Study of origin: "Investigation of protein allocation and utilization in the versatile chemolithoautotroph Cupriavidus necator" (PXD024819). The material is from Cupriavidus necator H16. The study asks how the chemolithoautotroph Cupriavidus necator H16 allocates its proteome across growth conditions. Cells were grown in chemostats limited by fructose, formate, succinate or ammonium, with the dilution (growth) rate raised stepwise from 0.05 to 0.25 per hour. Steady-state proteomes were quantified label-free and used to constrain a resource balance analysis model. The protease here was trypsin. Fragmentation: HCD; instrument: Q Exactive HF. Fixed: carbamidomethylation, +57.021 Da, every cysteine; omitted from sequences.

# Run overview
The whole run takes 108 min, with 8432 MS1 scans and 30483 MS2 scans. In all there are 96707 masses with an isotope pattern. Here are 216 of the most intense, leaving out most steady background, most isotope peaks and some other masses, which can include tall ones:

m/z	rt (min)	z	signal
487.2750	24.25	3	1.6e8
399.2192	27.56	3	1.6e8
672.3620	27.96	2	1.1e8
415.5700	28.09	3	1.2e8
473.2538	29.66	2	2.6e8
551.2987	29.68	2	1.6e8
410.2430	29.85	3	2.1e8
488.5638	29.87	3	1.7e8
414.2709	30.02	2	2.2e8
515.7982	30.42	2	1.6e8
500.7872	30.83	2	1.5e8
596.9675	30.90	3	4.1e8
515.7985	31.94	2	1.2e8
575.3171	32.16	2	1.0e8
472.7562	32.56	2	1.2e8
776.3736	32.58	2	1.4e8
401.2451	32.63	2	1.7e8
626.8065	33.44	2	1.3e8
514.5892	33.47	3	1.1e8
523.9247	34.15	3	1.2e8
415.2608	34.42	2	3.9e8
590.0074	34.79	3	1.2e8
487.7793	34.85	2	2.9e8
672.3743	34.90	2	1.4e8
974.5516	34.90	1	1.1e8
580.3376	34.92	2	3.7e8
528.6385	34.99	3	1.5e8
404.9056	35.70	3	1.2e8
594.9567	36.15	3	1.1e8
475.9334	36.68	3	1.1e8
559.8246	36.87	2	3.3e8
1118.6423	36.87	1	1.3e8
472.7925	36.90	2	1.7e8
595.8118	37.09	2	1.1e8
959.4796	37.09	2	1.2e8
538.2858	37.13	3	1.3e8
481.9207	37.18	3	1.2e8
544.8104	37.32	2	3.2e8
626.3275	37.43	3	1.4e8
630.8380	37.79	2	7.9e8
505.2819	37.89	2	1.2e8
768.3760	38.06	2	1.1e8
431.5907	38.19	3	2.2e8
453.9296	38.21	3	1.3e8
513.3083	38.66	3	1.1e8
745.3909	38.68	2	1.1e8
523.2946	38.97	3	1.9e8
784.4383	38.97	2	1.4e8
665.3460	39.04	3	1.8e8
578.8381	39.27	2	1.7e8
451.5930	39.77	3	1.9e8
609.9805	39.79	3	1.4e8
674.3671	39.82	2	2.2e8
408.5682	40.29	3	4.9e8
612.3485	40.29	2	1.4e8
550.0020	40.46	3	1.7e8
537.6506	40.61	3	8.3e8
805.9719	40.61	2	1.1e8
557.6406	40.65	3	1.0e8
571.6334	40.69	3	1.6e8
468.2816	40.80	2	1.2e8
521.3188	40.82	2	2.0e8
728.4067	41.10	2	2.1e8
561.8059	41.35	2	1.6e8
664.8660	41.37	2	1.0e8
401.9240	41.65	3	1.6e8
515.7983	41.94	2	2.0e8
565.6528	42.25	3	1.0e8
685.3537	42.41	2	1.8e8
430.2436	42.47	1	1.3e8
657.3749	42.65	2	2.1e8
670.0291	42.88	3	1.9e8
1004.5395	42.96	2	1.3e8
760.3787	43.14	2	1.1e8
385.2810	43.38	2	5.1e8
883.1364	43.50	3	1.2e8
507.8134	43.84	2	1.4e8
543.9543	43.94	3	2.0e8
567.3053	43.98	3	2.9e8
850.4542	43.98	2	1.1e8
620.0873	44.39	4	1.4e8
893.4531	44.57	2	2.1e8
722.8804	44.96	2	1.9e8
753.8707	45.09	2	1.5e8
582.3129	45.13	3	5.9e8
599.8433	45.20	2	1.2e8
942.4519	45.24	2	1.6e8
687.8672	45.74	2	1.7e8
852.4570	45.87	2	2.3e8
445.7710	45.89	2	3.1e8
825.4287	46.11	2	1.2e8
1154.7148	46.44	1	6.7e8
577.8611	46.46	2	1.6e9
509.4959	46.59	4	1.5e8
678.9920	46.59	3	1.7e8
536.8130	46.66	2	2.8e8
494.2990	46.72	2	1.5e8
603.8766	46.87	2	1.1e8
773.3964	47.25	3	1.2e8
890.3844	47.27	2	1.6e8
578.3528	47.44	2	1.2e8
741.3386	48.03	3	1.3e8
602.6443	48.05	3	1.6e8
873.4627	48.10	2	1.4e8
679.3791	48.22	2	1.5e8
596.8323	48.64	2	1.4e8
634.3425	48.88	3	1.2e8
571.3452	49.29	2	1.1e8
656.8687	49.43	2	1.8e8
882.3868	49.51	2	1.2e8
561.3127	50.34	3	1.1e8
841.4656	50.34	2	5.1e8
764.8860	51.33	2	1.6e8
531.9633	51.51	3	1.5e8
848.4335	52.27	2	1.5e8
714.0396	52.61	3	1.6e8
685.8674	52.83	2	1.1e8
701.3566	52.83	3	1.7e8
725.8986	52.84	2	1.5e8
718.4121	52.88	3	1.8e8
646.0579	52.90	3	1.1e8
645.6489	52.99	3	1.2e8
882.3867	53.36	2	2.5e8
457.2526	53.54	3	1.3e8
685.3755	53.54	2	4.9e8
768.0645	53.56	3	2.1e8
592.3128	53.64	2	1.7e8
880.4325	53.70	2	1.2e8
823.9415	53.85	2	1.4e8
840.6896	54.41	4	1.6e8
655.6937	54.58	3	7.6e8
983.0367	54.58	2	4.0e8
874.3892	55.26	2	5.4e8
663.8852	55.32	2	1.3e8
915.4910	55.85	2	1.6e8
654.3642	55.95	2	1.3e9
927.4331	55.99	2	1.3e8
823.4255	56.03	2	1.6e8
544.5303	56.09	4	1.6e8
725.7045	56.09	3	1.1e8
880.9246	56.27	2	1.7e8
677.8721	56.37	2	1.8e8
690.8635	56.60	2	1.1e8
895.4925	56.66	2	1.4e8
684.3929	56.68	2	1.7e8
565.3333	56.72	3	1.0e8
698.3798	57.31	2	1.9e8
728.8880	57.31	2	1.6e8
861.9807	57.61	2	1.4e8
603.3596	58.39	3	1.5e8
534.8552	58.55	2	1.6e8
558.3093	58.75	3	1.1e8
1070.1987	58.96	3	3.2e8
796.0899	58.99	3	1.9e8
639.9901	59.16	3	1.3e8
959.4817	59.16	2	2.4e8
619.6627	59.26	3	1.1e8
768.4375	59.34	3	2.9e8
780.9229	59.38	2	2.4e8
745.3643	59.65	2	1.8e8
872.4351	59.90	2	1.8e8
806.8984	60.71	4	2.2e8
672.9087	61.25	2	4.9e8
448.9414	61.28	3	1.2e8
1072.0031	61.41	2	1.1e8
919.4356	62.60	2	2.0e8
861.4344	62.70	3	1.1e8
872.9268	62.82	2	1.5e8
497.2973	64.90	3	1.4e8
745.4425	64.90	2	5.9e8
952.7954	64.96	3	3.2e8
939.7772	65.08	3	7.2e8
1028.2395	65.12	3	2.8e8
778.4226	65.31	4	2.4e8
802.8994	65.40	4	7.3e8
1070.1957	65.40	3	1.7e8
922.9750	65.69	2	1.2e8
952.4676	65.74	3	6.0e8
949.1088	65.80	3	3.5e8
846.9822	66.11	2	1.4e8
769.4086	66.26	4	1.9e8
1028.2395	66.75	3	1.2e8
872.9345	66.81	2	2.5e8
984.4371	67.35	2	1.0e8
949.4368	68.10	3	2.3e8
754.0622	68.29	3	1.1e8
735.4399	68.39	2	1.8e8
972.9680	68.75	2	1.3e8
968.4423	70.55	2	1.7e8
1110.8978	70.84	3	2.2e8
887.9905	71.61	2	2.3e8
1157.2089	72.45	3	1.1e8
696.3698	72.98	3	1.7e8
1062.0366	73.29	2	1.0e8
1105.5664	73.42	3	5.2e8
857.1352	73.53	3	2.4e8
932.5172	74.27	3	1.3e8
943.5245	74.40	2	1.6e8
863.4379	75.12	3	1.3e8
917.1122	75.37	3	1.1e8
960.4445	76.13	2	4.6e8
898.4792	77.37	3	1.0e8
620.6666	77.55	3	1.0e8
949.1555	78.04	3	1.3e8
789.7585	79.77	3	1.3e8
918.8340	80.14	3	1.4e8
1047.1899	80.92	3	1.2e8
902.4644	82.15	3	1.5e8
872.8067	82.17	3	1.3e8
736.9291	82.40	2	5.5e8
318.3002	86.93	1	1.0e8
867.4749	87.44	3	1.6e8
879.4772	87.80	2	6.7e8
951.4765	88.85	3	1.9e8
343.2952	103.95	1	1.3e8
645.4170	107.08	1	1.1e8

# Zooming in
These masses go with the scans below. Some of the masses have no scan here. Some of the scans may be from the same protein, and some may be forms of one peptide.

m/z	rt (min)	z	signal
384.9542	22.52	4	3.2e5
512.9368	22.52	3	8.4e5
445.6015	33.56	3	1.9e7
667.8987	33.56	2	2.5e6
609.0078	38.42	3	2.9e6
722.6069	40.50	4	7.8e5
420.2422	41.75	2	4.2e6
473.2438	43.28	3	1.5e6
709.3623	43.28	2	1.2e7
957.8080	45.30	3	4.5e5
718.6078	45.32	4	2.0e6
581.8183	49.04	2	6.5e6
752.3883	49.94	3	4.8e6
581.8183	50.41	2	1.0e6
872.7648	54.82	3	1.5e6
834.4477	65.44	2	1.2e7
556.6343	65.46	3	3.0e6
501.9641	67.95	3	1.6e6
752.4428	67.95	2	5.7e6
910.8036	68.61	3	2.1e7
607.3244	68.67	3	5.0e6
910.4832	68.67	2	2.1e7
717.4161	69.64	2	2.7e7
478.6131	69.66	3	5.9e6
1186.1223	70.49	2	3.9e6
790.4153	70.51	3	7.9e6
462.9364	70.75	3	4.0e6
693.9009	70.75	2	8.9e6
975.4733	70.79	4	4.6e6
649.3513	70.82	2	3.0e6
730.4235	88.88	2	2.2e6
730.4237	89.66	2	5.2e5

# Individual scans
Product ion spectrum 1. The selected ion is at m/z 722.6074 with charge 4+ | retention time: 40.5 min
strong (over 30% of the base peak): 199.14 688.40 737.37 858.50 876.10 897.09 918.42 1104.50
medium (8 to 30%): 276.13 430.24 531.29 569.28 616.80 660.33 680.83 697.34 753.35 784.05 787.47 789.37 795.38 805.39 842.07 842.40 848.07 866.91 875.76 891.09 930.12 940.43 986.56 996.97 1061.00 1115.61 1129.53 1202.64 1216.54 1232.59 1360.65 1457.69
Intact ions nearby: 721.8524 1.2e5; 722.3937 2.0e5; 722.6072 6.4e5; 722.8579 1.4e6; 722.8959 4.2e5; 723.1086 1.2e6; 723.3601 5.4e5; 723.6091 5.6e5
Suggested sequence: VVFQGVHQLM(ox)GSDIGAKWEEETPGTR
Conf.: 99%
Source protein: GTP-binding protein (E6A55_00990, A0AAE6DEN8)
Fragment matches: y4 at 430.24, y6 at 660.33, y7 at 789.37, y8 at 918.42, y9 at 1104.50, y10 at 1232.59, y10++ at 616.80, y12 at 1360.65, y12++ at 680.83, y13++ at 737.37, y16++ at 866.91, y17++ at 940.43, y18++ at 996.97, y19++ at 1061.00, y20++ at 1129.53, y20+++ at 753.35, y22+++ at 805.39, y23+++ at 848.07, y24+++ at 897.09, y25+++ at 930.12, b2 at 199.14, b5 at 531.29, int. FQ at 276.13

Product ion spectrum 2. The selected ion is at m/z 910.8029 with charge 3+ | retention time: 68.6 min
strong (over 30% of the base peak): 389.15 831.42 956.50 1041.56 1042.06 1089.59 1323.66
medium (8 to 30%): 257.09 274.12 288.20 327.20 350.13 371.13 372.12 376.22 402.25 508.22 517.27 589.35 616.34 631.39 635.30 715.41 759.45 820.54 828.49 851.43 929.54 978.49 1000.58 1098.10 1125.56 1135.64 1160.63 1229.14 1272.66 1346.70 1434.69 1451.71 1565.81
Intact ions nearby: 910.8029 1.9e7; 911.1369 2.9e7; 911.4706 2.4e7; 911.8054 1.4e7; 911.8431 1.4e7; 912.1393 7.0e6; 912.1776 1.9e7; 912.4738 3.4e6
Suggested sequence: WSDFLGLPLHLQPTFFPVSGDAASK
Conf.: 99%
Source protein: 2-hydroxychromene-2-carboxylate isomerase (H16_A3134, Q0K712)
Fragment matches: y4 at 376.22, y7 at 635.30, y9 at 831.42, y10 at 978.49, y11 at 1125.56, y13 at 1323.66, y14 at 1451.71, y16++ at 851.43, y18++ at 956.50, y20++ at 1041.56, y21++ at 1098.10, y23++ at 1229.14, y24++ at 1272.66, b2 at 274.12, b3 at 389.15, y14-NH3 at 1434.69, b3-H2O at 371.13, int. SDF at 350.13, int. PLHLQ at 589.35, y20++ 13C at 1042.06

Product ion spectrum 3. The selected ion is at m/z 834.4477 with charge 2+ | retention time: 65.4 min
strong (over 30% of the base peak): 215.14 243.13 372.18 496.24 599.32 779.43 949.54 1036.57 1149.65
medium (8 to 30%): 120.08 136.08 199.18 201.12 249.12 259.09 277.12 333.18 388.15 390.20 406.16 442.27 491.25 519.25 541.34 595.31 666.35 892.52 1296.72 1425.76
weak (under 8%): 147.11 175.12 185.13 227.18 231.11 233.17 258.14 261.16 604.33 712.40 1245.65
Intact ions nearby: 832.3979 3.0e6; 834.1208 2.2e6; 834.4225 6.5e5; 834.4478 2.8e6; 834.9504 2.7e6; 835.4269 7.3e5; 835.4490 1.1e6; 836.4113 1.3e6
Suggested sequence: LEEFLSGILAVYGEK
Conf.: 99%
Source protein: GTP-binding protein (E6A55_00990, A0AAE6DEN8)
Fragment matches: y1 at 147.11, y3 at 333.18, y4 at 496.24, y5 at 595.31, y6 at 666.35, y7 at 779.43, y8 at 892.52, y9 at 949.54, y10 at 1036.57, y11 at 1149.65, y12 at 1296.72, y13 at 1425.76, b2 at 243.13, b3 at 372.18, b4 at 519.25, y2-H2O at 258.14, a2 at 215.14, a4 at 491.25, int. LA at 185.13, int. IL-CO at 199.18, int. LS at 201.12, int. IL at 227.18, int. FL-CO at 233.17, int. EF-CO at 249.12, int. EE at 259.09, int. FL at 261.16, int. EF at 277.12, int. EEF-H2O at 388.15, int. EFL at 390.20, int. EEF at 406.16, immonium F at 120.08, immonium Y at 136.08

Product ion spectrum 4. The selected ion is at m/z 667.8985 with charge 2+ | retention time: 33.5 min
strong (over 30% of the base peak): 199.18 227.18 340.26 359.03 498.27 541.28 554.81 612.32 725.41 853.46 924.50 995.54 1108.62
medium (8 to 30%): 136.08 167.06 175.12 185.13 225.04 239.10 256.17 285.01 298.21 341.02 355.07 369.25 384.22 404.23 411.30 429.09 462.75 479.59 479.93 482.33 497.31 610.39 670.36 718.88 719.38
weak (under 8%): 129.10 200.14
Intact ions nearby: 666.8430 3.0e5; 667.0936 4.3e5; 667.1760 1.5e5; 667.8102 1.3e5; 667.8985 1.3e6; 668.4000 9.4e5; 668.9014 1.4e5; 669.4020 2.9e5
Suggested sequence: LIIAAQLAHGTAR
Conf.: 99%
Source protein: 2-hydroxychromene-2-carboxylate isomerase (H16_A3134, Q0K712)
Fragment matches: y1 at 175.12, y4 at 404.23, y5 at 541.28, y6 at 612.32, y7 at 725.41, y8 at 853.46, y9 at 924.50, y9++ at 462.75, y10 at 995.54, y10++ at 498.27, y11 at 1108.62, y11++ at 554.81, b2 at 227.18, b3 at 340.26, b4 at 411.30, b5 at 482.33, b6 at 610.39, a2 at 199.18, int. IA at 185.13, int. IAA at 256.17, int. IIA at 298.21, int. IIAA at 369.25, int. IAAQ at 384.22

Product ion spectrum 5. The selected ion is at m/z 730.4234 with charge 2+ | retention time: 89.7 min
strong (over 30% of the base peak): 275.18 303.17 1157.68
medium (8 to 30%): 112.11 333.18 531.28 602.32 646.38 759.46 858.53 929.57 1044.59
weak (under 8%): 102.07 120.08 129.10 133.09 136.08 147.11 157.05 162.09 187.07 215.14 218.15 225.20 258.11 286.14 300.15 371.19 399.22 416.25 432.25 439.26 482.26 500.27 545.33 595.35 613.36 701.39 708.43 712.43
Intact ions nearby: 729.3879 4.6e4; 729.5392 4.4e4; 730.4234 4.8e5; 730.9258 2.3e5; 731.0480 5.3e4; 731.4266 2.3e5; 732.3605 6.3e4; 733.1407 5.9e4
Suggested sequence: (+26)-YLLDAVITLVDAK
Conf.: 85%
Source protein: GTP-binding protein (E6A55_00990, A0AAE6DEN8)
Fragment matches: y1 at 147.11, y2 at 218.15, y3 at 333.18, y4 at 432.25, y5 at 545.33, y6 at 646.38, y7 at 759.46, y8 at 858.53, y9 at 929.57, y10 at 1044.59, y11 at 1157.68, b2 at 303.17, b3 at 416.25, b4 at 531.28, b5 at 602.32, b6 at 701.39, y1-H2O at 129.10, a1 at 162.09, a2 at 275.18, int. DA at 187.07, int. IT at 215.14, int. DAV at 286.14, int. LDA at 300.15, int. LDAV at 399.22, immonium Y at 136.08

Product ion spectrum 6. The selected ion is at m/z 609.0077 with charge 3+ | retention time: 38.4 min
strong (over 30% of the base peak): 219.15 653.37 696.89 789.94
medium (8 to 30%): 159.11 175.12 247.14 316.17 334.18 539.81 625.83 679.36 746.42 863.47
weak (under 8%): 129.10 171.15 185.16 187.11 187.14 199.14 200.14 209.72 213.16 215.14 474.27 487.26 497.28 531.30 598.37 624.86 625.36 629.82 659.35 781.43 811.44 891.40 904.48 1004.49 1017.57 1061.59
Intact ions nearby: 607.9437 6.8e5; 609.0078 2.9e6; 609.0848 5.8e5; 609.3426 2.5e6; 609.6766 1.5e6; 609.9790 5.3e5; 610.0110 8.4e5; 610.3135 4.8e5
Suggested sequence: VFSVSGGLPLSQRPPQR
Conf.: 98%
Source protein: 2-hydroxychromene-2-carboxylate isomerase (H16_A3134, Q0K712)
Fragment matches: y1 at 175.12, y4 at 497.28, y9++ at 539.81, y11++ at 624.86, y13++ at 696.89, y14++ at 746.42, y15++ at 789.94, y16++ at 863.47, b2 at 247.14, b3 at 334.18, y9-NH3 at 1061.59, y9-NH3++ at 531.30, b3-H2O at 316.17, a2 at 219.15, int. SV-CO at 159.11, int. SV at 187.11, y11++ 13C at 625.36

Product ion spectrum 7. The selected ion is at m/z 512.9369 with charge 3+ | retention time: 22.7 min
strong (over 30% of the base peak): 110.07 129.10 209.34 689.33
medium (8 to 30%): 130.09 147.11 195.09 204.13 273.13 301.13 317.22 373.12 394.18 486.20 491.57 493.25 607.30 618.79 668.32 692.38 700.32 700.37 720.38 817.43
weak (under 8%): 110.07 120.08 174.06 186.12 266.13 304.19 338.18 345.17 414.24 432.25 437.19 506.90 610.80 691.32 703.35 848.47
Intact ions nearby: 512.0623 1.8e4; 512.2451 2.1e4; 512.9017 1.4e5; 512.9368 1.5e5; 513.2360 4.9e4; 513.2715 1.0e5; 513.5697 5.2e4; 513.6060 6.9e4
Suggested sequence: HGAQVNLKPCDLGK
Conf.: 99%
Source protein: 2-hydroxychromene-2-carboxylate isomerase (H16_A3134, Q0K712)
Fragment matches: y1 at 147.11, y2 at 204.13, y3 at 317.22, y4 at 432.25, y6 at 689.33, y6++ at 345.17, y7 at 817.43, y13++ at 700.37, b2 at 195.09, b3 at 266.13, b4 at 394.18, b5 at 493.25, b6 at 607.30, b7 at 720.38, b8 at 848.47, b11++ at 610.80, y1-H2O at 129.10, y1-NH3 at 130.09, y2-H2O at 186.12, y4-H2O at 414.24, b7-NH3 at 703.35, a7 at 692.38, int. PCD at 373.12, int. PCDL at 486.20, immonium H at 110.07

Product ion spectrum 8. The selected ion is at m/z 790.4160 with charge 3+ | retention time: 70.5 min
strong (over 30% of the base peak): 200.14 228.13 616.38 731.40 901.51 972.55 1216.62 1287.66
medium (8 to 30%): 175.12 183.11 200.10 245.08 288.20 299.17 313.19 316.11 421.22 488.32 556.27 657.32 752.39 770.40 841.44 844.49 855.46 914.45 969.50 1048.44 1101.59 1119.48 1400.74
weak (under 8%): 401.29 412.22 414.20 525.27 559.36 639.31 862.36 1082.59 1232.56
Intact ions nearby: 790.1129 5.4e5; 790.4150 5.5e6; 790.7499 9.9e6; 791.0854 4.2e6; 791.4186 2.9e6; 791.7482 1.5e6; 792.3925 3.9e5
Suggested sequence: NIADAATLAQIADEAGLDGASLLR
Conf.: 99%
Source protein: 2-hydroxychromene-2-carboxylate isomerase (H16_A3134, Q0K712)
Fragment matches: y1 at 175.12, y2 at 288.20, y3 at 401.29, y4 at 488.32, y5 at 559.36, y6 at 616.38, y7 at 731.40, y8 at 844.49, y9 at 901.51, y10 at 972.55, y11 at 1101.59, y12 at 1216.62, y13 at 1287.66, y14 at 1400.74, b2 at 228.13, b3 at 299.17, b4 at 414.20, b6 at 556.27, b7 at 657.32, b8 at 770.40, b9 at 841.44, b10 at 969.50, b11 at 1082.59, b7-H2O at 639.31, b8-H2O at 752.39, a2 at 200.14, int. AQ at 200.10, int. DE at 245.08, int. LAQ at 313.19, int. ADE at 316.11

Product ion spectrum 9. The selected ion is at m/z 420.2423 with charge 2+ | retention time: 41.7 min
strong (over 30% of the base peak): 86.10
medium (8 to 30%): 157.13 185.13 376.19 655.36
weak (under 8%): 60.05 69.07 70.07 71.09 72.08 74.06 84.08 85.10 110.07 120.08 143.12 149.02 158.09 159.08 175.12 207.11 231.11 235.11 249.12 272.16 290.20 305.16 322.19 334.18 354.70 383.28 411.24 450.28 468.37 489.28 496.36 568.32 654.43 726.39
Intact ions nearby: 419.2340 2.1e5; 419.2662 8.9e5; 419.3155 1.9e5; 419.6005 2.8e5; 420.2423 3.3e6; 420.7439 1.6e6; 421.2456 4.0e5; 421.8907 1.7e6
Suggested sequence: IASFVFR
Conf.: 99%
Source protein: GTP-binding protein (E6A55_00990, A0AAE6DEN8)
Fragment matches: y1 at 175.12, y2 at 322.19, y4 at 568.32, y5 at 655.36, y6 at 726.39, b2 at 185.13, b3 at 272.16, y1-NH3 at 158.09, y2-NH3 at 305.16, y6-H2O++ at 354.70, a2 at 157.13, precursor-H2O++ at 411.24, int. AS at 159.08, int. SF-CO at 207.11, int. SF at 235.11, int. SFV at 334.18, immonium S at 60.05, immonium V at 72.08, immonium L/I at 86.10, immonium F at 120.08
Probably mixed in: RILITGLLSNR [z=3] - y3 at 376.19, b3 at 383.28, y4 at 489.28, b4 at 496.36, b6 at 654.43

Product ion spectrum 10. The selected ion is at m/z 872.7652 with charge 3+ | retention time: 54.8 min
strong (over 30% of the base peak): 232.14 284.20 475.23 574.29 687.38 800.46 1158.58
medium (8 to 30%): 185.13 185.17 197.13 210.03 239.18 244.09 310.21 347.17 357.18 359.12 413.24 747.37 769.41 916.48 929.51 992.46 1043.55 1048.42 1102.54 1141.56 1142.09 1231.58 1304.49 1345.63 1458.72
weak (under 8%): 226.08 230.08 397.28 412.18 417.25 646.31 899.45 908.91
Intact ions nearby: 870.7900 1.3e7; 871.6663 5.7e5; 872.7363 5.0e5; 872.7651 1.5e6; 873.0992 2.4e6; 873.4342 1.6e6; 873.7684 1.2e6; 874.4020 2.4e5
Suggested sequence: IAVIENEFGEENIDNEILVQDGR
Conf.: 99%
Source protein: GTP-binding protein (E6A55_00990, A0AAE6DEN8)
Fragment matches: y2 at 232.14, y3 at 347.17, y4 at 475.23, y5 at 574.29, y6 at 687.38, y7 at 800.46, y8 at 929.51, y9 at 1043.55, y10 at 1158.58, b2 at 185.13, b3 at 284.20, b4 at 397.28, b7 at 769.41, b8 at 916.48, b10 at 1102.54, b11 at 1231.58, b12 at 1345.63, b13 at 1458.72, b8-NH3 at 899.45, int. EN-H2O at 226.08, int. DN at 230.08, int. EN at 244.09, int. IEN at 357.18, int. DNE at 359.12, int. AVIE at 413.24

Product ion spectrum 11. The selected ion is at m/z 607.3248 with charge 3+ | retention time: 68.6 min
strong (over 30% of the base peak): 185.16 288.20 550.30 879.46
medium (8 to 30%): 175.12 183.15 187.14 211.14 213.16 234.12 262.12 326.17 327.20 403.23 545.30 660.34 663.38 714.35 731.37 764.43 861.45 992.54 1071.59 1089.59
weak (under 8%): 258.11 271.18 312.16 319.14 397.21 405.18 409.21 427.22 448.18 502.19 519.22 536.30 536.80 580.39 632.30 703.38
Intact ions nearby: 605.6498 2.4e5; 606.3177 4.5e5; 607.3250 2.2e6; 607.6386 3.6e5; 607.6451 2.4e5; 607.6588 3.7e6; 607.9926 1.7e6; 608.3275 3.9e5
Suggested sequence: LVNFGEAPIDTIFDLR
Conf.: 99%
Source protein: GTP-binding protein (E6A55_00990, A0AAE6DEN8)
Fragment matches: y1 at 175.12, y2 at 288.20, y3 at 403.23, y4 at 550.30, y5 at 663.38, y6 at 764.43, y7 at 879.46, y8 at 992.54, y9 at 1089.59, y9++ at 545.30, b2 at 213.16, b3 at 327.20, b6 at 660.34, b7 at 731.37, y2-NH3 at 271.18, y7-H2O at 861.45, y9-H2O at 1071.59, y9-H2O++ at 536.30, b7-NH3 at 714.35, a2 at 185.16, a7 at 703.38, int. PI-CO at 183.15, int. PI at 211.14, int. NF-CO at 234.12, int. GEA at 258.11, int. NF at 262.12, int. NFG at 319.14, int. PID at 326.17, int. APID at 397.21, int. FGEA at 405.18, int. PIDT at 427.22, int. NFGE at 448.18, y9-H2O++ 13C at 536.80

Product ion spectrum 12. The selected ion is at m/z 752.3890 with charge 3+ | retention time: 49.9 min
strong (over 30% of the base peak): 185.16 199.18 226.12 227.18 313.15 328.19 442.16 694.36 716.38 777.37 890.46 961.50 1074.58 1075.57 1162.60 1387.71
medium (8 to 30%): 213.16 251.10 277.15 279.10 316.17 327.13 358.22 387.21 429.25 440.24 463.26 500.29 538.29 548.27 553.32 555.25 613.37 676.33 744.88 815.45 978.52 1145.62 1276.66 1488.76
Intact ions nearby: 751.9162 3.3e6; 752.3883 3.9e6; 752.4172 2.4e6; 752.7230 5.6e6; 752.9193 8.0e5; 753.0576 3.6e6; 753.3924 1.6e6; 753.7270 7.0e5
Suggested sequence: LVDYYLTPQSPYVYLGHAR
Conf.: 99%
Source protein: 2-hydroxychromene-2-carboxylate isomerase (H16_A3134, Q0K712)
Fragment matches: y4 at 440.24, y5 at 553.32, y6 at 716.38, y7 at 815.45, y8 at 978.52, y9 at 1075.57, y9++ at 538.29, y10 at 1162.60, y12 at 1387.71, y12++ at 694.36, y13 at 1488.76, y13++ at 744.88, b2 at 213.16, b3 at 328.19, y8-NH3 at 961.50, a2 at 185.16, int. PQ at 226.12, int. DY-CO at 251.10, int. YL at 277.15, int. DY at 279.10, int. PQS at 313.15, int. YY at 327.13, int. DYY at 442.16, int. DYYL at 555.25
Probably mixed in: ILMALALTQTNDAK [z=2] - b2 at 227.18, b3 at 358.22, b4 at 429.25, y5 at 548.27, b6 at 613.37, y6 at 676.33, y7 at 777.37, y8 at 890.46, y10 at 1074.58, y11 at 1145.62, y12 at 1276.66

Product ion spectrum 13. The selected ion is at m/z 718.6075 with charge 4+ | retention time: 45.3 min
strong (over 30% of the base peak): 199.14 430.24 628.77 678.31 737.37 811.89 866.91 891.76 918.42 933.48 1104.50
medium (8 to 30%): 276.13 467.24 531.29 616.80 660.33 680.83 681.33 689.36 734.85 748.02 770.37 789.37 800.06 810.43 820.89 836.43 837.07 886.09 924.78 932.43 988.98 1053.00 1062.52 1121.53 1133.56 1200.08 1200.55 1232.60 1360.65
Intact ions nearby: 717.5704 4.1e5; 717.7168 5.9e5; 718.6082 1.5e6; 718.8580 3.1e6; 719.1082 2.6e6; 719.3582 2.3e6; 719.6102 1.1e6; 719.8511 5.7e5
Against scan 1, this peptide measures about 16.00 Da lighter. Recurring here: that scan's y7, y8, y9, y10++, y12, y12++, y13++ and y16++. Shifted by that mass, divided by the ion's charge: that scan's y17++ to 932.43, y18++ to 988.98, y19++ to 1053.00, y20++ to 1121.53, y20+++ to 748.02.
Suggested sequence: VVFQGVHQLMGSDIGAKWEEETPGTR
Conf.: 99%
Source protein: GTP-binding protein (E6A55_00990, A0AAE6DEN8)
Fragment matches: y4 at 430.24, y6 at 660.33, y7 at 789.37, y8 at 918.42, y9 at 1104.50, y10++ at 616.80, y12 at 1360.65, y12++ at 680.83, y13++ at 737.37, y16++ at 866.91, y17++ at 932.43, y18++ at 988.98, y19++ at 1053.00, y20++ at 1121.53, y20+++ at 748.02, y22+++ at 800.06, y24+++ at 891.76, y25+++ at 924.78, b2 at 199.14, b5 at 531.29, int. FQ at 276.13, y12++ 13C at 681.33
Probably mixed in: WRDGAAHSGDAQVLATVAEPFSAEGGLR [z=4] - y7 at 689.36, y8 at 836.43, y9 at 933.48, y10 at 1062.52, y11 at 1133.56

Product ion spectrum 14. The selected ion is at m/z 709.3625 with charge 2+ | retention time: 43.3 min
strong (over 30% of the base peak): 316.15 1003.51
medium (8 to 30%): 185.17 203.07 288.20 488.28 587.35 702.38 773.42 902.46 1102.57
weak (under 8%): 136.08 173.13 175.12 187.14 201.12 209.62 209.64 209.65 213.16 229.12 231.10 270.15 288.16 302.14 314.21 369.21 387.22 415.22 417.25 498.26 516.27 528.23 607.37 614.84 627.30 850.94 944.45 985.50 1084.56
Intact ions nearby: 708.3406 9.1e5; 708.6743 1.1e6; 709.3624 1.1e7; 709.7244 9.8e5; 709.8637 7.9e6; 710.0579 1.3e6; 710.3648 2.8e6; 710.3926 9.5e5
Suggested sequence: SDLVTEADVAELR
Conf.: 99%
Source protein: GTP-binding protein (E6A55_00990, A0AAE6DEN8)
Fragment matches: y1 at 175.12, y2 at 288.20, y3 at 417.25, y4 at 488.28, y5 at 587.35, y6 at 702.38, y7 at 773.42, y8 at 902.46, y9 at 1003.51, y10 at 1102.57, b2 at 203.07, b3 at 316.15, b4 at 415.22, b5 at 516.27, y9-H2O at 985.50, y10-H2O at 1084.56, b5-H2O at 498.26, b6-H2O at 627.30, a3 at 288.16, a4 at 387.22, int. VT-CO at 173.13, int. LV-CO at 185.17, int. VT at 201.12, int. LV at 213.16, int. DL at 229.12, int. TE at 231.10, int. TEA at 302.14, int. LVT at 314.21

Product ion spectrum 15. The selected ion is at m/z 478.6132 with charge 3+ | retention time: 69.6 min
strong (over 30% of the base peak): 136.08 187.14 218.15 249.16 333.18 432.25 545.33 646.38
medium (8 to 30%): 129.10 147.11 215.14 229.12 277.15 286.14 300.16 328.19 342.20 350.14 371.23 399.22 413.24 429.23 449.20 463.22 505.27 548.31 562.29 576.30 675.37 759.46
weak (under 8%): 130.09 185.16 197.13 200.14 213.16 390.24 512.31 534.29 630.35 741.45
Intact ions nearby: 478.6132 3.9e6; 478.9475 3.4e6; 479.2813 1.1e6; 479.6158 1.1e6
Compared with scan 5, this peptide measures about 26.01 Da lighter. The peaks in common include scan 5's y1, y2, y3, y4, y5, y6 and y7. Shifted by that mass: that scan's b2 to 277.15, b3 to 390.24, b4 to 505.27, b5 to 576.30, b6 to 675.37.
Suggested sequence: YLLDAVITLVDAK
Conf.: 99%
Source protein: GTP-binding protein (E6A55_00990, A0AAE6DEN8)
Fragment matches: y1 at 147.11, y2 at 218.15, y3 at 333.18, y4 at 432.25, y5 at 545.33, y6 at 646.38, y7 at 759.46, b2 at 277.15, b3 at 390.24, b4 at 505.27, b5 at 576.30, b6 at 675.37, y1-H2O at 129.10, y1-NH3 at 130.09, y2-H2O at 200.14, y7-H2O at 741.45, y7-H2O++ at 371.23, a2 at 249.16, a5 at 548.31, int. VI-CO at 185.16, int. IT-CO at 187.14, int. IT-H2O at 197.13, int. VI at 213.16, int. IT at 215.14, int. LD at 229.12, int. DAV at 286.14, int. LDA at 300.16, int. LVD at 328.19, int. LLD at 342.20, int. LDAV at 399.22, int. LLDA at 413.24, int. TLVD at 429.23, immonium Y at 136.08

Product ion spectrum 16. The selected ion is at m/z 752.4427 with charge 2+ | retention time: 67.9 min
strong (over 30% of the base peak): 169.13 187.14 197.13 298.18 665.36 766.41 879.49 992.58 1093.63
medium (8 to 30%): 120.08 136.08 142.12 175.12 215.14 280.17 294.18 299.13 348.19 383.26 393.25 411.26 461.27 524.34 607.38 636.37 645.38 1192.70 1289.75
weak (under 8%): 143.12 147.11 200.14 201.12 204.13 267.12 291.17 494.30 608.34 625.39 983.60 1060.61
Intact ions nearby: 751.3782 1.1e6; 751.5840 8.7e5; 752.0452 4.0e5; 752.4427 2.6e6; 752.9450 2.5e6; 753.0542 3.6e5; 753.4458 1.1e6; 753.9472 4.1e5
Suggested sequence: LTPVTILTGFLGSGK
Conf.: 99%
Source protein: GTP-binding protein (E6A55_00990, A0AAE6DEN8)
Fragment matches: y1 at 147.11, y2 at 204.13, y3 at 291.17, y4 at 348.19, y5 at 461.27, y6 at 608.34, y7 at 665.36, y8 at 766.41, y9 at 879.49, y10 at 992.58, y11 at 1093.63, y12 at 1192.70, y13 at 1289.75, y13++ at 645.38, b2 at 215.14, b4 at 411.26, b6 at 625.39, y13-H2O++ at 636.37, b2-H2O at 197.13, b3-H2O at 294.18, b4-H2O at 393.25, b5-H2O at 494.30, b6-H2O at 607.38, a2 at 187.14, a4 at 383.26, int. VT at 201.12, int. TPV-H2O at 280.17, int. TPV at 298.18, int. PVTIL at 524.34, immonium F at 120.08

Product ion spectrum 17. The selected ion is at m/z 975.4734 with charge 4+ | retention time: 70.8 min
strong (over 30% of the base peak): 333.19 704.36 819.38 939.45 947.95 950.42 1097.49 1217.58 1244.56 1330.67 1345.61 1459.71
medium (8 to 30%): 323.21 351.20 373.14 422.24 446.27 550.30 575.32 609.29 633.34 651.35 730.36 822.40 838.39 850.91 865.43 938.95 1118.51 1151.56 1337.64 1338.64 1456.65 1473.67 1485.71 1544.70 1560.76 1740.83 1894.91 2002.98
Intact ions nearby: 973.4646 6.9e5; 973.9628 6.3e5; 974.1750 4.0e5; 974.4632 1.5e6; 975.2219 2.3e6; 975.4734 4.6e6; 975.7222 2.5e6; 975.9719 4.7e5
Suggested sequence: DAGEIDFDRVVIETTGVANPGPVAQTFFMDEEIASR isolated at M+2
Conf.: 99%
Source protein: GTP-binding protein (E6A55_00990, A0AAE6DEN8)
Fragment matches: y3 at 333.19, y4 at 446.27, y5 at 575.32, y6 at 704.36, y7 at 819.38, y8 at 950.42, y9 at 1097.49, y10 at 1244.56, y11 at 1345.61, y12 at 1473.67, y13 at 1544.70, y15 at 1740.83, y17 at 1894.91, y17++ at 947.95, b4 at 373.14, b10 at 1118.51, b11 at 1217.58, b11++ at 609.29, b12 at 1330.67, b13 at 1459.71, b13++ at 730.36, b14 at 1560.76, b19 at 2002.98, y12-NH3 at 1456.65, y17-H2O++ at 938.95, y17-NH3++ at 939.45, b16-H2O++ at 850.91, int. PGPV at 351.20, int. PGPVA at 422.24, int. PGPVAQ at 550.30

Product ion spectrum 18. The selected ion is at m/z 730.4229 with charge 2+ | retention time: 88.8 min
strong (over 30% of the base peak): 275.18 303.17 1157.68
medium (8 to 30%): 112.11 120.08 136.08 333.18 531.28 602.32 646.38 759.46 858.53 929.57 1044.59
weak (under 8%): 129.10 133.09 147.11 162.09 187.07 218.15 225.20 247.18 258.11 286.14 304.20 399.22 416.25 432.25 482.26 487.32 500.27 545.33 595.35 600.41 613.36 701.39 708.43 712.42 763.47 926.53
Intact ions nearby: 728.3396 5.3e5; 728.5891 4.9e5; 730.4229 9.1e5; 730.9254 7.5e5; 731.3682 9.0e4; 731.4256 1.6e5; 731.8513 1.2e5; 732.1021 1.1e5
Same precursor as scan 5. The peaks in common include that scan's y4, y5, y6, y7, y8, y9, y10 and y11.
Suggested sequence: (+26)-YLLDAVITLVDAK
Conf.: 85%
Source protein: GTP-binding protein (E6A55_00990, A0AAE6DEN8)
Fragment matches: y1 at 147.11, y2 at 218.15, y3 at 333.18, y4 at 432.25, y5 at 545.33, y6 at 646.38, y7 at 759.46, y8 at 858.53, y9 at 929.57, y10 at 1044.59, y11 at 1157.68, b2 at 303.17, b3 at 416.25, b4 at 531.28, b5 at 602.32, b6 at 701.39, y1-H2O at 129.10, a1 at 162.09, a2 at 275.18, int. DA at 187.07, int. DAV at 286.14, int. LDAV at 399.22, immonium Y at 136.08

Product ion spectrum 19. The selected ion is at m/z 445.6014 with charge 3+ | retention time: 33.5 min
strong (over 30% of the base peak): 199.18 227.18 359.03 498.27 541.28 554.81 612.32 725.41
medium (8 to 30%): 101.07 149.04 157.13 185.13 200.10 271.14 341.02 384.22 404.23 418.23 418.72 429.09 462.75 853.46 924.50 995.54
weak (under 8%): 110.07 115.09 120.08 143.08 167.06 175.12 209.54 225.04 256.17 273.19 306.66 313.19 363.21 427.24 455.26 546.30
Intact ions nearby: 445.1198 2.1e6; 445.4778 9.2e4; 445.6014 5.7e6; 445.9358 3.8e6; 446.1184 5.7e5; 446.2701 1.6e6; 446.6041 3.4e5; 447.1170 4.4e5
Same neutral mass as scan 4, at another charge and at about the same time. The peaks in common include scan 4's y6, y7, y8, y9, y9++, y10, y10++ and y11++.
Suggested sequence: LIIAAQLAHGTAR
Conf.: 99%
Source protein: 2-hydroxychromene-2-carboxylate isomerase (H16_A3134, Q0K712)
Fragment matches: y1 at 175.12, y4 at 404.23, y5 at 541.28, y6 at 612.32, y6++ at 306.66, y7 at 725.41, y7++ at 363.21, y8 at 853.46, y8++ at 427.24, y9 at 924.50, y9++ at 462.75, y10 at 995.54, y10++ at 498.27, y11++ at 554.81, b2 at 227.18, y8-H2O++ at 418.23, y8-NH3++ at 418.72, y11-NH3++ at 546.30, a2 at 199.18, int. AA-CO at 115.09, int. AA at 143.08, int. IA-CO at 157.13, int. IA at 185.13, int. AQ at 200.10, int. IAA at 256.17, int. AAQ at 271.14, int. AQL at 313.19, int. IAAQ at 384.22, immonium Q at 101.07, immonium H at 110.07

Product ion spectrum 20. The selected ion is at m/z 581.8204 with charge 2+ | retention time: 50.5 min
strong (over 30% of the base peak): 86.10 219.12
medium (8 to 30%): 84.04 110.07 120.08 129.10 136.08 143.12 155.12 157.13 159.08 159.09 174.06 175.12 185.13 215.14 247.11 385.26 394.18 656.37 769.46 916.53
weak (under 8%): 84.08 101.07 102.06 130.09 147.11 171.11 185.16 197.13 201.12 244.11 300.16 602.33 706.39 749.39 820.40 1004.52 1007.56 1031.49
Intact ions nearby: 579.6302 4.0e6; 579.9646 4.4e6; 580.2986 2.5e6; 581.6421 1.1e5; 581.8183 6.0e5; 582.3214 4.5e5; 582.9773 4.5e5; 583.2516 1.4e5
Suggested sequence: M(ox)VFIGVDLPR
Conf.: 99%
Source protein: GTP-binding protein (E6A55_00990, A0AAE6DEN8)
Fragment matches: y1 at 175.12, y3 at 385.26, y6 at 656.37, y7 at 769.46, y8 at 916.53, b2 at 247.11, b3 at 394.18, a2 at 219.12, int. IG-CO at 143.12, int. IG at 171.11, immonium L/I at 86.10, immonium F at 120.08

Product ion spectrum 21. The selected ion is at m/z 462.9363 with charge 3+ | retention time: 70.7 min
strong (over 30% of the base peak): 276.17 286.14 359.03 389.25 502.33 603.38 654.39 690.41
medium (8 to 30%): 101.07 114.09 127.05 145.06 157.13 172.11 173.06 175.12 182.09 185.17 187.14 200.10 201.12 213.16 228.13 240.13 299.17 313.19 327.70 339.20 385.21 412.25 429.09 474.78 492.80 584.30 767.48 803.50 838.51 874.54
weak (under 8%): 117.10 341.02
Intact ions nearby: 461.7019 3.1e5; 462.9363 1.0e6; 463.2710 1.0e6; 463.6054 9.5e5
Suggested sequence: GDLVQALSTLLTR
Conf.: 99%
Source protein: GTP-binding protein (E6A55_00990, A0AAE6DEN8)
Fragment matches: y1 at 175.12, y2 at 276.17, y3 at 389.25, y4 at 502.33, y5 at 603.38, y6 at 690.41, y7 at 803.50, y8 at 874.54, b2 at 173.06, b3 at 286.14, b4 at 385.21, b6 at 584.30, y9-H2O++ at 492.80, a2 at 145.06, int. QA-CO at 172.11, int. LV-CO at 185.17, int. QA at 200.10, int. LS at 201.12, int. LV at 213.16, int. VQ at 228.13, int. VQA at 299.17, int. QAL at 313.19, int. LVQA at 412.25, immonium Q at 101.07

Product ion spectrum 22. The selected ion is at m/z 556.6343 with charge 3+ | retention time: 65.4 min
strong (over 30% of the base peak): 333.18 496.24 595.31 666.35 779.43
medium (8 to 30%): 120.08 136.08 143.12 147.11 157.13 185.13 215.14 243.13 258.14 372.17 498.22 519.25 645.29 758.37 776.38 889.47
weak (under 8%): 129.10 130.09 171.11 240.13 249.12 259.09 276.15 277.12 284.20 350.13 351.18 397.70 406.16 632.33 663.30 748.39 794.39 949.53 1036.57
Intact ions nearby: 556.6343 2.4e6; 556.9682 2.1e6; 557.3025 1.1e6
Same neutral mass as scan 3, at another charge and at about the same time. Shared peaks include that scan's y1, y3, y4, y5, y6, y7, y9 and y10.
Suggested sequence: LEEFLSGILAVYGEK
Conf.: 99%
Source protein: GTP-binding protein (E6A55_00990, A0AAE6DEN8)
Fragment matches: y1 at 147.11, y2 at 276.15, y3 at 333.18, y4 at 496.24, y5 at 595.31, y6 at 666.35, y7 at 779.43, y9 at 949.53, y10 at 1036.57, b2 at 243.13, b3 at 372.17, b4 at 519.25, b5 at 632.33, b7 at 776.38, b8 at 889.47, y1-H2O at 129.10, y1-NH3 at 130.09, y2-H2O at 258.14, b7-H2O at 758.37, a2 at 215.14, a7 at 748.39, int. GI-CO at 143.12, int. LA-CO at 157.13, int. GI at 171.11, int. LA at 185.13, int. EF-CO at 249.12, int. EE at 259.09, int. EF at 277.12, int. GIL at 284.20, int. YGE at 350.13, int. EEF at 406.16, immonium F at 120.08, immonium Y at 136.08

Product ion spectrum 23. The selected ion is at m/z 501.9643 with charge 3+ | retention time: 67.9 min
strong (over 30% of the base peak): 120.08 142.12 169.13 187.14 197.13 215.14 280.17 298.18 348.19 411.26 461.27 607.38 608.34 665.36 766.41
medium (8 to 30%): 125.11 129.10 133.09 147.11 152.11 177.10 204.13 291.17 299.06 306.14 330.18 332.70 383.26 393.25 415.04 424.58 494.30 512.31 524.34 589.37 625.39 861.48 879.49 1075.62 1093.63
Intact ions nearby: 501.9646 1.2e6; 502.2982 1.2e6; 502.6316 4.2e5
The same neutral mass as scan 16, in a different charge state and at about the same time. Shared peaks include scan 16's y3, y4, y5, y6, y7, y8, y9 and y11.
Suggested sequence: LTPVTILTGFLGSGK
Conf.: 99%
Source protein: GTP-binding protein (E6A55_00990, A0AAE6DEN8)
Fragment matches: y1 at 147.11, y2 at 204.13, y3 at 291.17, y4 at 348.19, y5 at 461.27, y6 at 608.34, y7 at 665.36, y8 at 766.41, y9 at 879.49, y11 at 1093.63, b2 at 215.14, b4 at 411.26, b5 at 512.31, b6 at 625.39, y1-H2O at 129.10, y4-H2O at 330.18, y9-H2O at 861.48, y11-H2O at 1075.62, b2-H2O at 197.13, b4-H2O at 393.25, b5-H2O at 494.30, b6-H2O at 607.38, a2 at 187.14, a4 at 383.26, int. TPV-H2O at 280.17, int. TPV at 298.18, int. TGF at 306.14, int. PVTIL at 524.34, immonium F at 120.08

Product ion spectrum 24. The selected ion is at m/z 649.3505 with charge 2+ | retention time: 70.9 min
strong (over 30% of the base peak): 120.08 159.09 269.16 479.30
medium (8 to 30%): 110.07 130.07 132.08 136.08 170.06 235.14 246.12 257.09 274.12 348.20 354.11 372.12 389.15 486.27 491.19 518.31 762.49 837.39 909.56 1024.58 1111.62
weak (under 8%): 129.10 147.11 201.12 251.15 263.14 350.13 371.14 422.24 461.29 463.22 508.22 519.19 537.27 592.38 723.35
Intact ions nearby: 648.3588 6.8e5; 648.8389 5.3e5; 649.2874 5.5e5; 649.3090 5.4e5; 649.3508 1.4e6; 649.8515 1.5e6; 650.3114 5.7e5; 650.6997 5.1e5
Suggested sequence: WSDFLGLPLHL
Conf.: 99%
Source protein: 2-hydroxychromene-2-carboxylate isomerase (H16_A3134, Q0K712)
Fragment matches: y2 at 269.16, y4 at 479.30, y5 at 592.38, y7 at 762.49, y8 at 909.56, y9 at 1024.58, y10 at 1111.62, b2 at 274.12, b3 at 389.15, y2-H2O at 251.15, y4-H2O at 461.29, b3-H2O at 371.14, a2 at 246.12, int. PLH at 348.20, int. SDF at 350.13, int. SDFL at 463.22, immonium H at 110.07, immonium F at 120.08, immonium W at 159.09

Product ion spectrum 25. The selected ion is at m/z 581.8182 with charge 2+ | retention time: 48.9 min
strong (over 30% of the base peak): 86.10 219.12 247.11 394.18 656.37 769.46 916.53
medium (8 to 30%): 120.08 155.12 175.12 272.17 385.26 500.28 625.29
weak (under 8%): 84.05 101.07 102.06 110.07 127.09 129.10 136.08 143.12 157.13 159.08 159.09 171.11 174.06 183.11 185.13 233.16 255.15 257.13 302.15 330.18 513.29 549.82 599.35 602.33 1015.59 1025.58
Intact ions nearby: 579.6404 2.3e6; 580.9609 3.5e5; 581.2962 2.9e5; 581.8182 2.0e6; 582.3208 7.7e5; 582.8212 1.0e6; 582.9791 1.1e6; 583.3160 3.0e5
Same precursor as scan 20, but 2 min earlier. The peaks in common include that scan's b2, b3, y1, y3, y6, y7 and y8.
Suggested sequence: M(ox)VFIGVDLPR
Conf.: 99%
Source protein: GTP-binding protein (E6A55_00990, A0AAE6DEN8)
Fragment matches: y1 at 175.12, y2 at 272.17, y3 at 385.26, y4 at 500.28, y5 at 599.35, y6 at 656.37, y7 at 769.46, y8 at 916.53, y9 at 1015.59, b2 at 247.11, b3 at 394.18, y2-NH3 at 255.15, b2-CH4SO at 183.11, b3-CH4SO at 330.18, a2 at 219.12, precursor-CH4SO++ at 549.82, int. IG-CO at 143.12, int. IG at 171.11, immonium L/I at 86.10, immonium F at 120.08

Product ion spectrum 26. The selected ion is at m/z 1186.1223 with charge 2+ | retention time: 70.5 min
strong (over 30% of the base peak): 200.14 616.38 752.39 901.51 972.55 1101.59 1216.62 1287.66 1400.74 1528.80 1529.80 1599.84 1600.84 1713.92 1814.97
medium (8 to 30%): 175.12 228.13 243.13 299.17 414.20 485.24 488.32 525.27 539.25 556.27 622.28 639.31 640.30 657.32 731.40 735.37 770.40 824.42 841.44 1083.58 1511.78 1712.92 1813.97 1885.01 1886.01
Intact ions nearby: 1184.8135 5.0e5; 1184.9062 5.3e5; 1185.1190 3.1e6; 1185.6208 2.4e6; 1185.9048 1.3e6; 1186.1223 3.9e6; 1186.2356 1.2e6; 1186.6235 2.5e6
Suggested sequence: NIADAATLAQIADEAGLDGASLLR isolated at M+2
Conf.: 99%
Source protein: 2-hydroxychromene-2-carboxylate isomerase (H16_A3134, Q0K712)
Fragment matches: y1 at 175.12, y4 at 488.32, y6 at 616.38, y7 at 731.40, y9 at 901.51, y10 at 972.55, y11 at 1101.59, y12 at 1216.62, y13 at 1287.66, y14 at 1400.74, y15 at 1528.80, y16 at 1599.84, y17 at 1712.92, y18 at 1813.97, y19 at 1885.01, b2 at 228.13, b3 at 299.17, b4 at 414.20, b5 at 485.24, b6 at 556.27, b7 at 657.32, b8 at 770.40, b9 at 841.44, y11-H2O at 1083.58, y15-NH3 at 1511.78, b6-NH3 at 539.25, b7-H2O at 639.31, b8-H2O at 752.39, b9-NH3 at 824.42, a2 at 200.14, y15 13C at 1529.80, y16 13C at 1600.84, y17 13C at 1713.92, y18 13C at 1814.97, y19 13C at 1886.01

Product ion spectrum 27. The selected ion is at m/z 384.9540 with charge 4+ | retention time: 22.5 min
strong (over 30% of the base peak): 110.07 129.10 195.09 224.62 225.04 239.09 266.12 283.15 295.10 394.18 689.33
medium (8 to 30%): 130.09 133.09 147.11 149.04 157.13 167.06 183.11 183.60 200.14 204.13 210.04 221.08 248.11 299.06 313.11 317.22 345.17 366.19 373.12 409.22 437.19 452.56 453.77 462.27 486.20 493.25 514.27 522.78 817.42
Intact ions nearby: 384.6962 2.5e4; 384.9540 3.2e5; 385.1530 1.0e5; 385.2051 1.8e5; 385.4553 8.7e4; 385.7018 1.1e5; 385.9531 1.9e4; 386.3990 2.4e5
The same neutral mass as scan 7, in a different charge state and at about the same time. Recurring here: that scan's b4, b5, y1, y2, y3, y6, y6++ and y7.
Suggested sequence: HGAQVNLKPCDLGK
Conf.: 99%
Source protein: 2-hydroxychromene-2-carboxylate isomerase (H16_A3134, Q0K712)
Fragment matches: y1 at 147.11, y2 at 204.13, y3 at 317.22, y6 at 689.33, y6++ at 345.17, y7 at 817.42, y7++ at 409.22, y9++ at 522.78, b2 at 195.09, b3 at 266.12, b4 at 394.18, b5 at 493.25, y1-H2O at 129.10, y1-NH3 at 130.09, y9-NH3++ at 514.27, b3-H2O at 248.11, a4 at 366.19, int. PCD at 373.12, int. PCDL at 486.20, immonium H at 110.07

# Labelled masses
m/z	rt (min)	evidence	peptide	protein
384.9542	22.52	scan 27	HGAQVNLKPCDLGK	2-hydroxychromene-2-carboxylate isomerase (Q0K712)
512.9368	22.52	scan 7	HGAQVNLKPCDLGK	2-hydroxychromene-2-carboxylate isomerase (Q0K712)
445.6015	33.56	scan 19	LIIAAQLAHGTAR	2-hydroxychromene-2-carboxylate isomerase (Q0K712)
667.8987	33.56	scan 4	LIIAAQLAHGTAR	2-hydroxychromene-2-carboxylate isomerase (Q0K712)
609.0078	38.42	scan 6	VFSVSGGLPLSQRPPQR	2-hydroxychromene-2-carboxylate isomerase (Q0K712)
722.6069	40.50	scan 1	VVFQGVHQLM(ox)GSDIGAKWEEETPGTR	GTP-binding protein (A0AAE6DEN8)
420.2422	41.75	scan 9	IASFVFR	GTP-binding protein (A0AAE6DEN8)
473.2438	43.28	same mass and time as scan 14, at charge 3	SDLVTEADVAELR	GTP-binding protein (A0AAE6DEN8)
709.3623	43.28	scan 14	SDLVTEADVAELR	GTP-binding protein (A0AAE6DEN8)
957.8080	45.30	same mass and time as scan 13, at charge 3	VVFQGVHQLMGSDIGAKWEEETPGTR	GTP-binding protein (A0AAE6DEN8)
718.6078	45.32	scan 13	VVFQGVHQLMGSDIGAKWEEETPGTR	GTP-binding protein (A0AAE6DEN8)
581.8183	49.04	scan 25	M(ox)VFIGVDLPR	GTP-binding protein (A0AAE6DEN8)
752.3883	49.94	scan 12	LVDYYLTPQSPYVYLGHAR	2-hydroxychromene-2-carboxylate isomerase (Q0K712)
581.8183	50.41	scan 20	M(ox)VFIGVDLPR	GTP-binding protein (A0AAE6DEN8)
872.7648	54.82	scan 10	IAVIENEFGEENIDNEILVQDGR	GTP-binding protein (A0AAE6DEN8)
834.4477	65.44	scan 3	LEEFLSGILAVYGEK	GTP-binding protein (A0AAE6DEN8)
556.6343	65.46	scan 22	LEEFLSGILAVYGEK	GTP-binding protein (A0AAE6DEN8)
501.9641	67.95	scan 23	LTPVTILTGFLGSGK	GTP-binding protein (A0AAE6DEN8)
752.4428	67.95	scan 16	LTPVTILTGFLGSGK	GTP-binding protein (A0AAE6DEN8)
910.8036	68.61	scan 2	WSDFLGLPLHLQPTFFPVSGDAASK	2-hydroxychromene-2-carboxylate isomerase (Q0K712)
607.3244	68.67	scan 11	LVNFGEAPIDTIFDLR	GTP-binding protein (A0AAE6DEN8)
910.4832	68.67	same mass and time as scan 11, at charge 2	LVNFGEAPIDTIFDLR	GTP-binding protein (A0AAE6DEN8)
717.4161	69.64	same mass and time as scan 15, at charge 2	YLLDAVITLVDAK	GTP-binding protein (A0AAE6DEN8)
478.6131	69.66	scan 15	YLLDAVITLVDAK	GTP-binding protein (A0AAE6DEN8)
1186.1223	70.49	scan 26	NIADAATLAQIADEAGLDGASLLR isolated at M+2	2-hydroxychromene-2-carboxylate isomerase (Q0K712)
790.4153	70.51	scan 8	NIADAATLAQIADEAGLDGASLLR	2-hydroxychromene-2-carboxylate isomerase (Q0K712)
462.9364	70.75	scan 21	GDLVQALSTLLTR	GTP-binding protein (A0AAE6DEN8)
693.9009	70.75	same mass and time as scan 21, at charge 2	GDLVQALSTLLTR	GTP-binding protein (A0AAE6DEN8)
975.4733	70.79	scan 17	DAGEIDFDRVVIETTGVANPGPVAQTFFMDEEIASR isolated at M+2	GTP-binding protein (A0AAE6DEN8)
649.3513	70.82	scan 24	WSDFLGLPLHL	2-hydroxychromene-2-carboxylate isomerase (Q0K712)
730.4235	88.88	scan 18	(+26)-YLLDAVITLVDAK	GTP-binding protein (A0AAE6DEN8)
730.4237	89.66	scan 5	(+26)-YLLDAVITLVDAK	GTP-binding protein (A0AAE6DEN8)

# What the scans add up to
- Scans 1, 3, 5, 9, 10, 11, 13, 14, 15, 16, 17, 18, 20, 21, 22, 23 and 25: 11 peptides of GTP-binding protein (E6A55_00990, A0AAE6DEN8). These scans cover residues 4-18, 34-56, 73-85, 87-135, 162-174, 188-203, 272-278, 288-302 and 319-354 of its 366 residues.
- Scans 2, 4, 6, 7, 8, 12, 19, 24, 26 and 27: 7 peptides of 2-hydroxychromene-2-carboxylate isomerase (H16_A3134, Q0K712). These scans cover residues 4-22, 30-60, 71-108 and 126-149 of its 201 residues.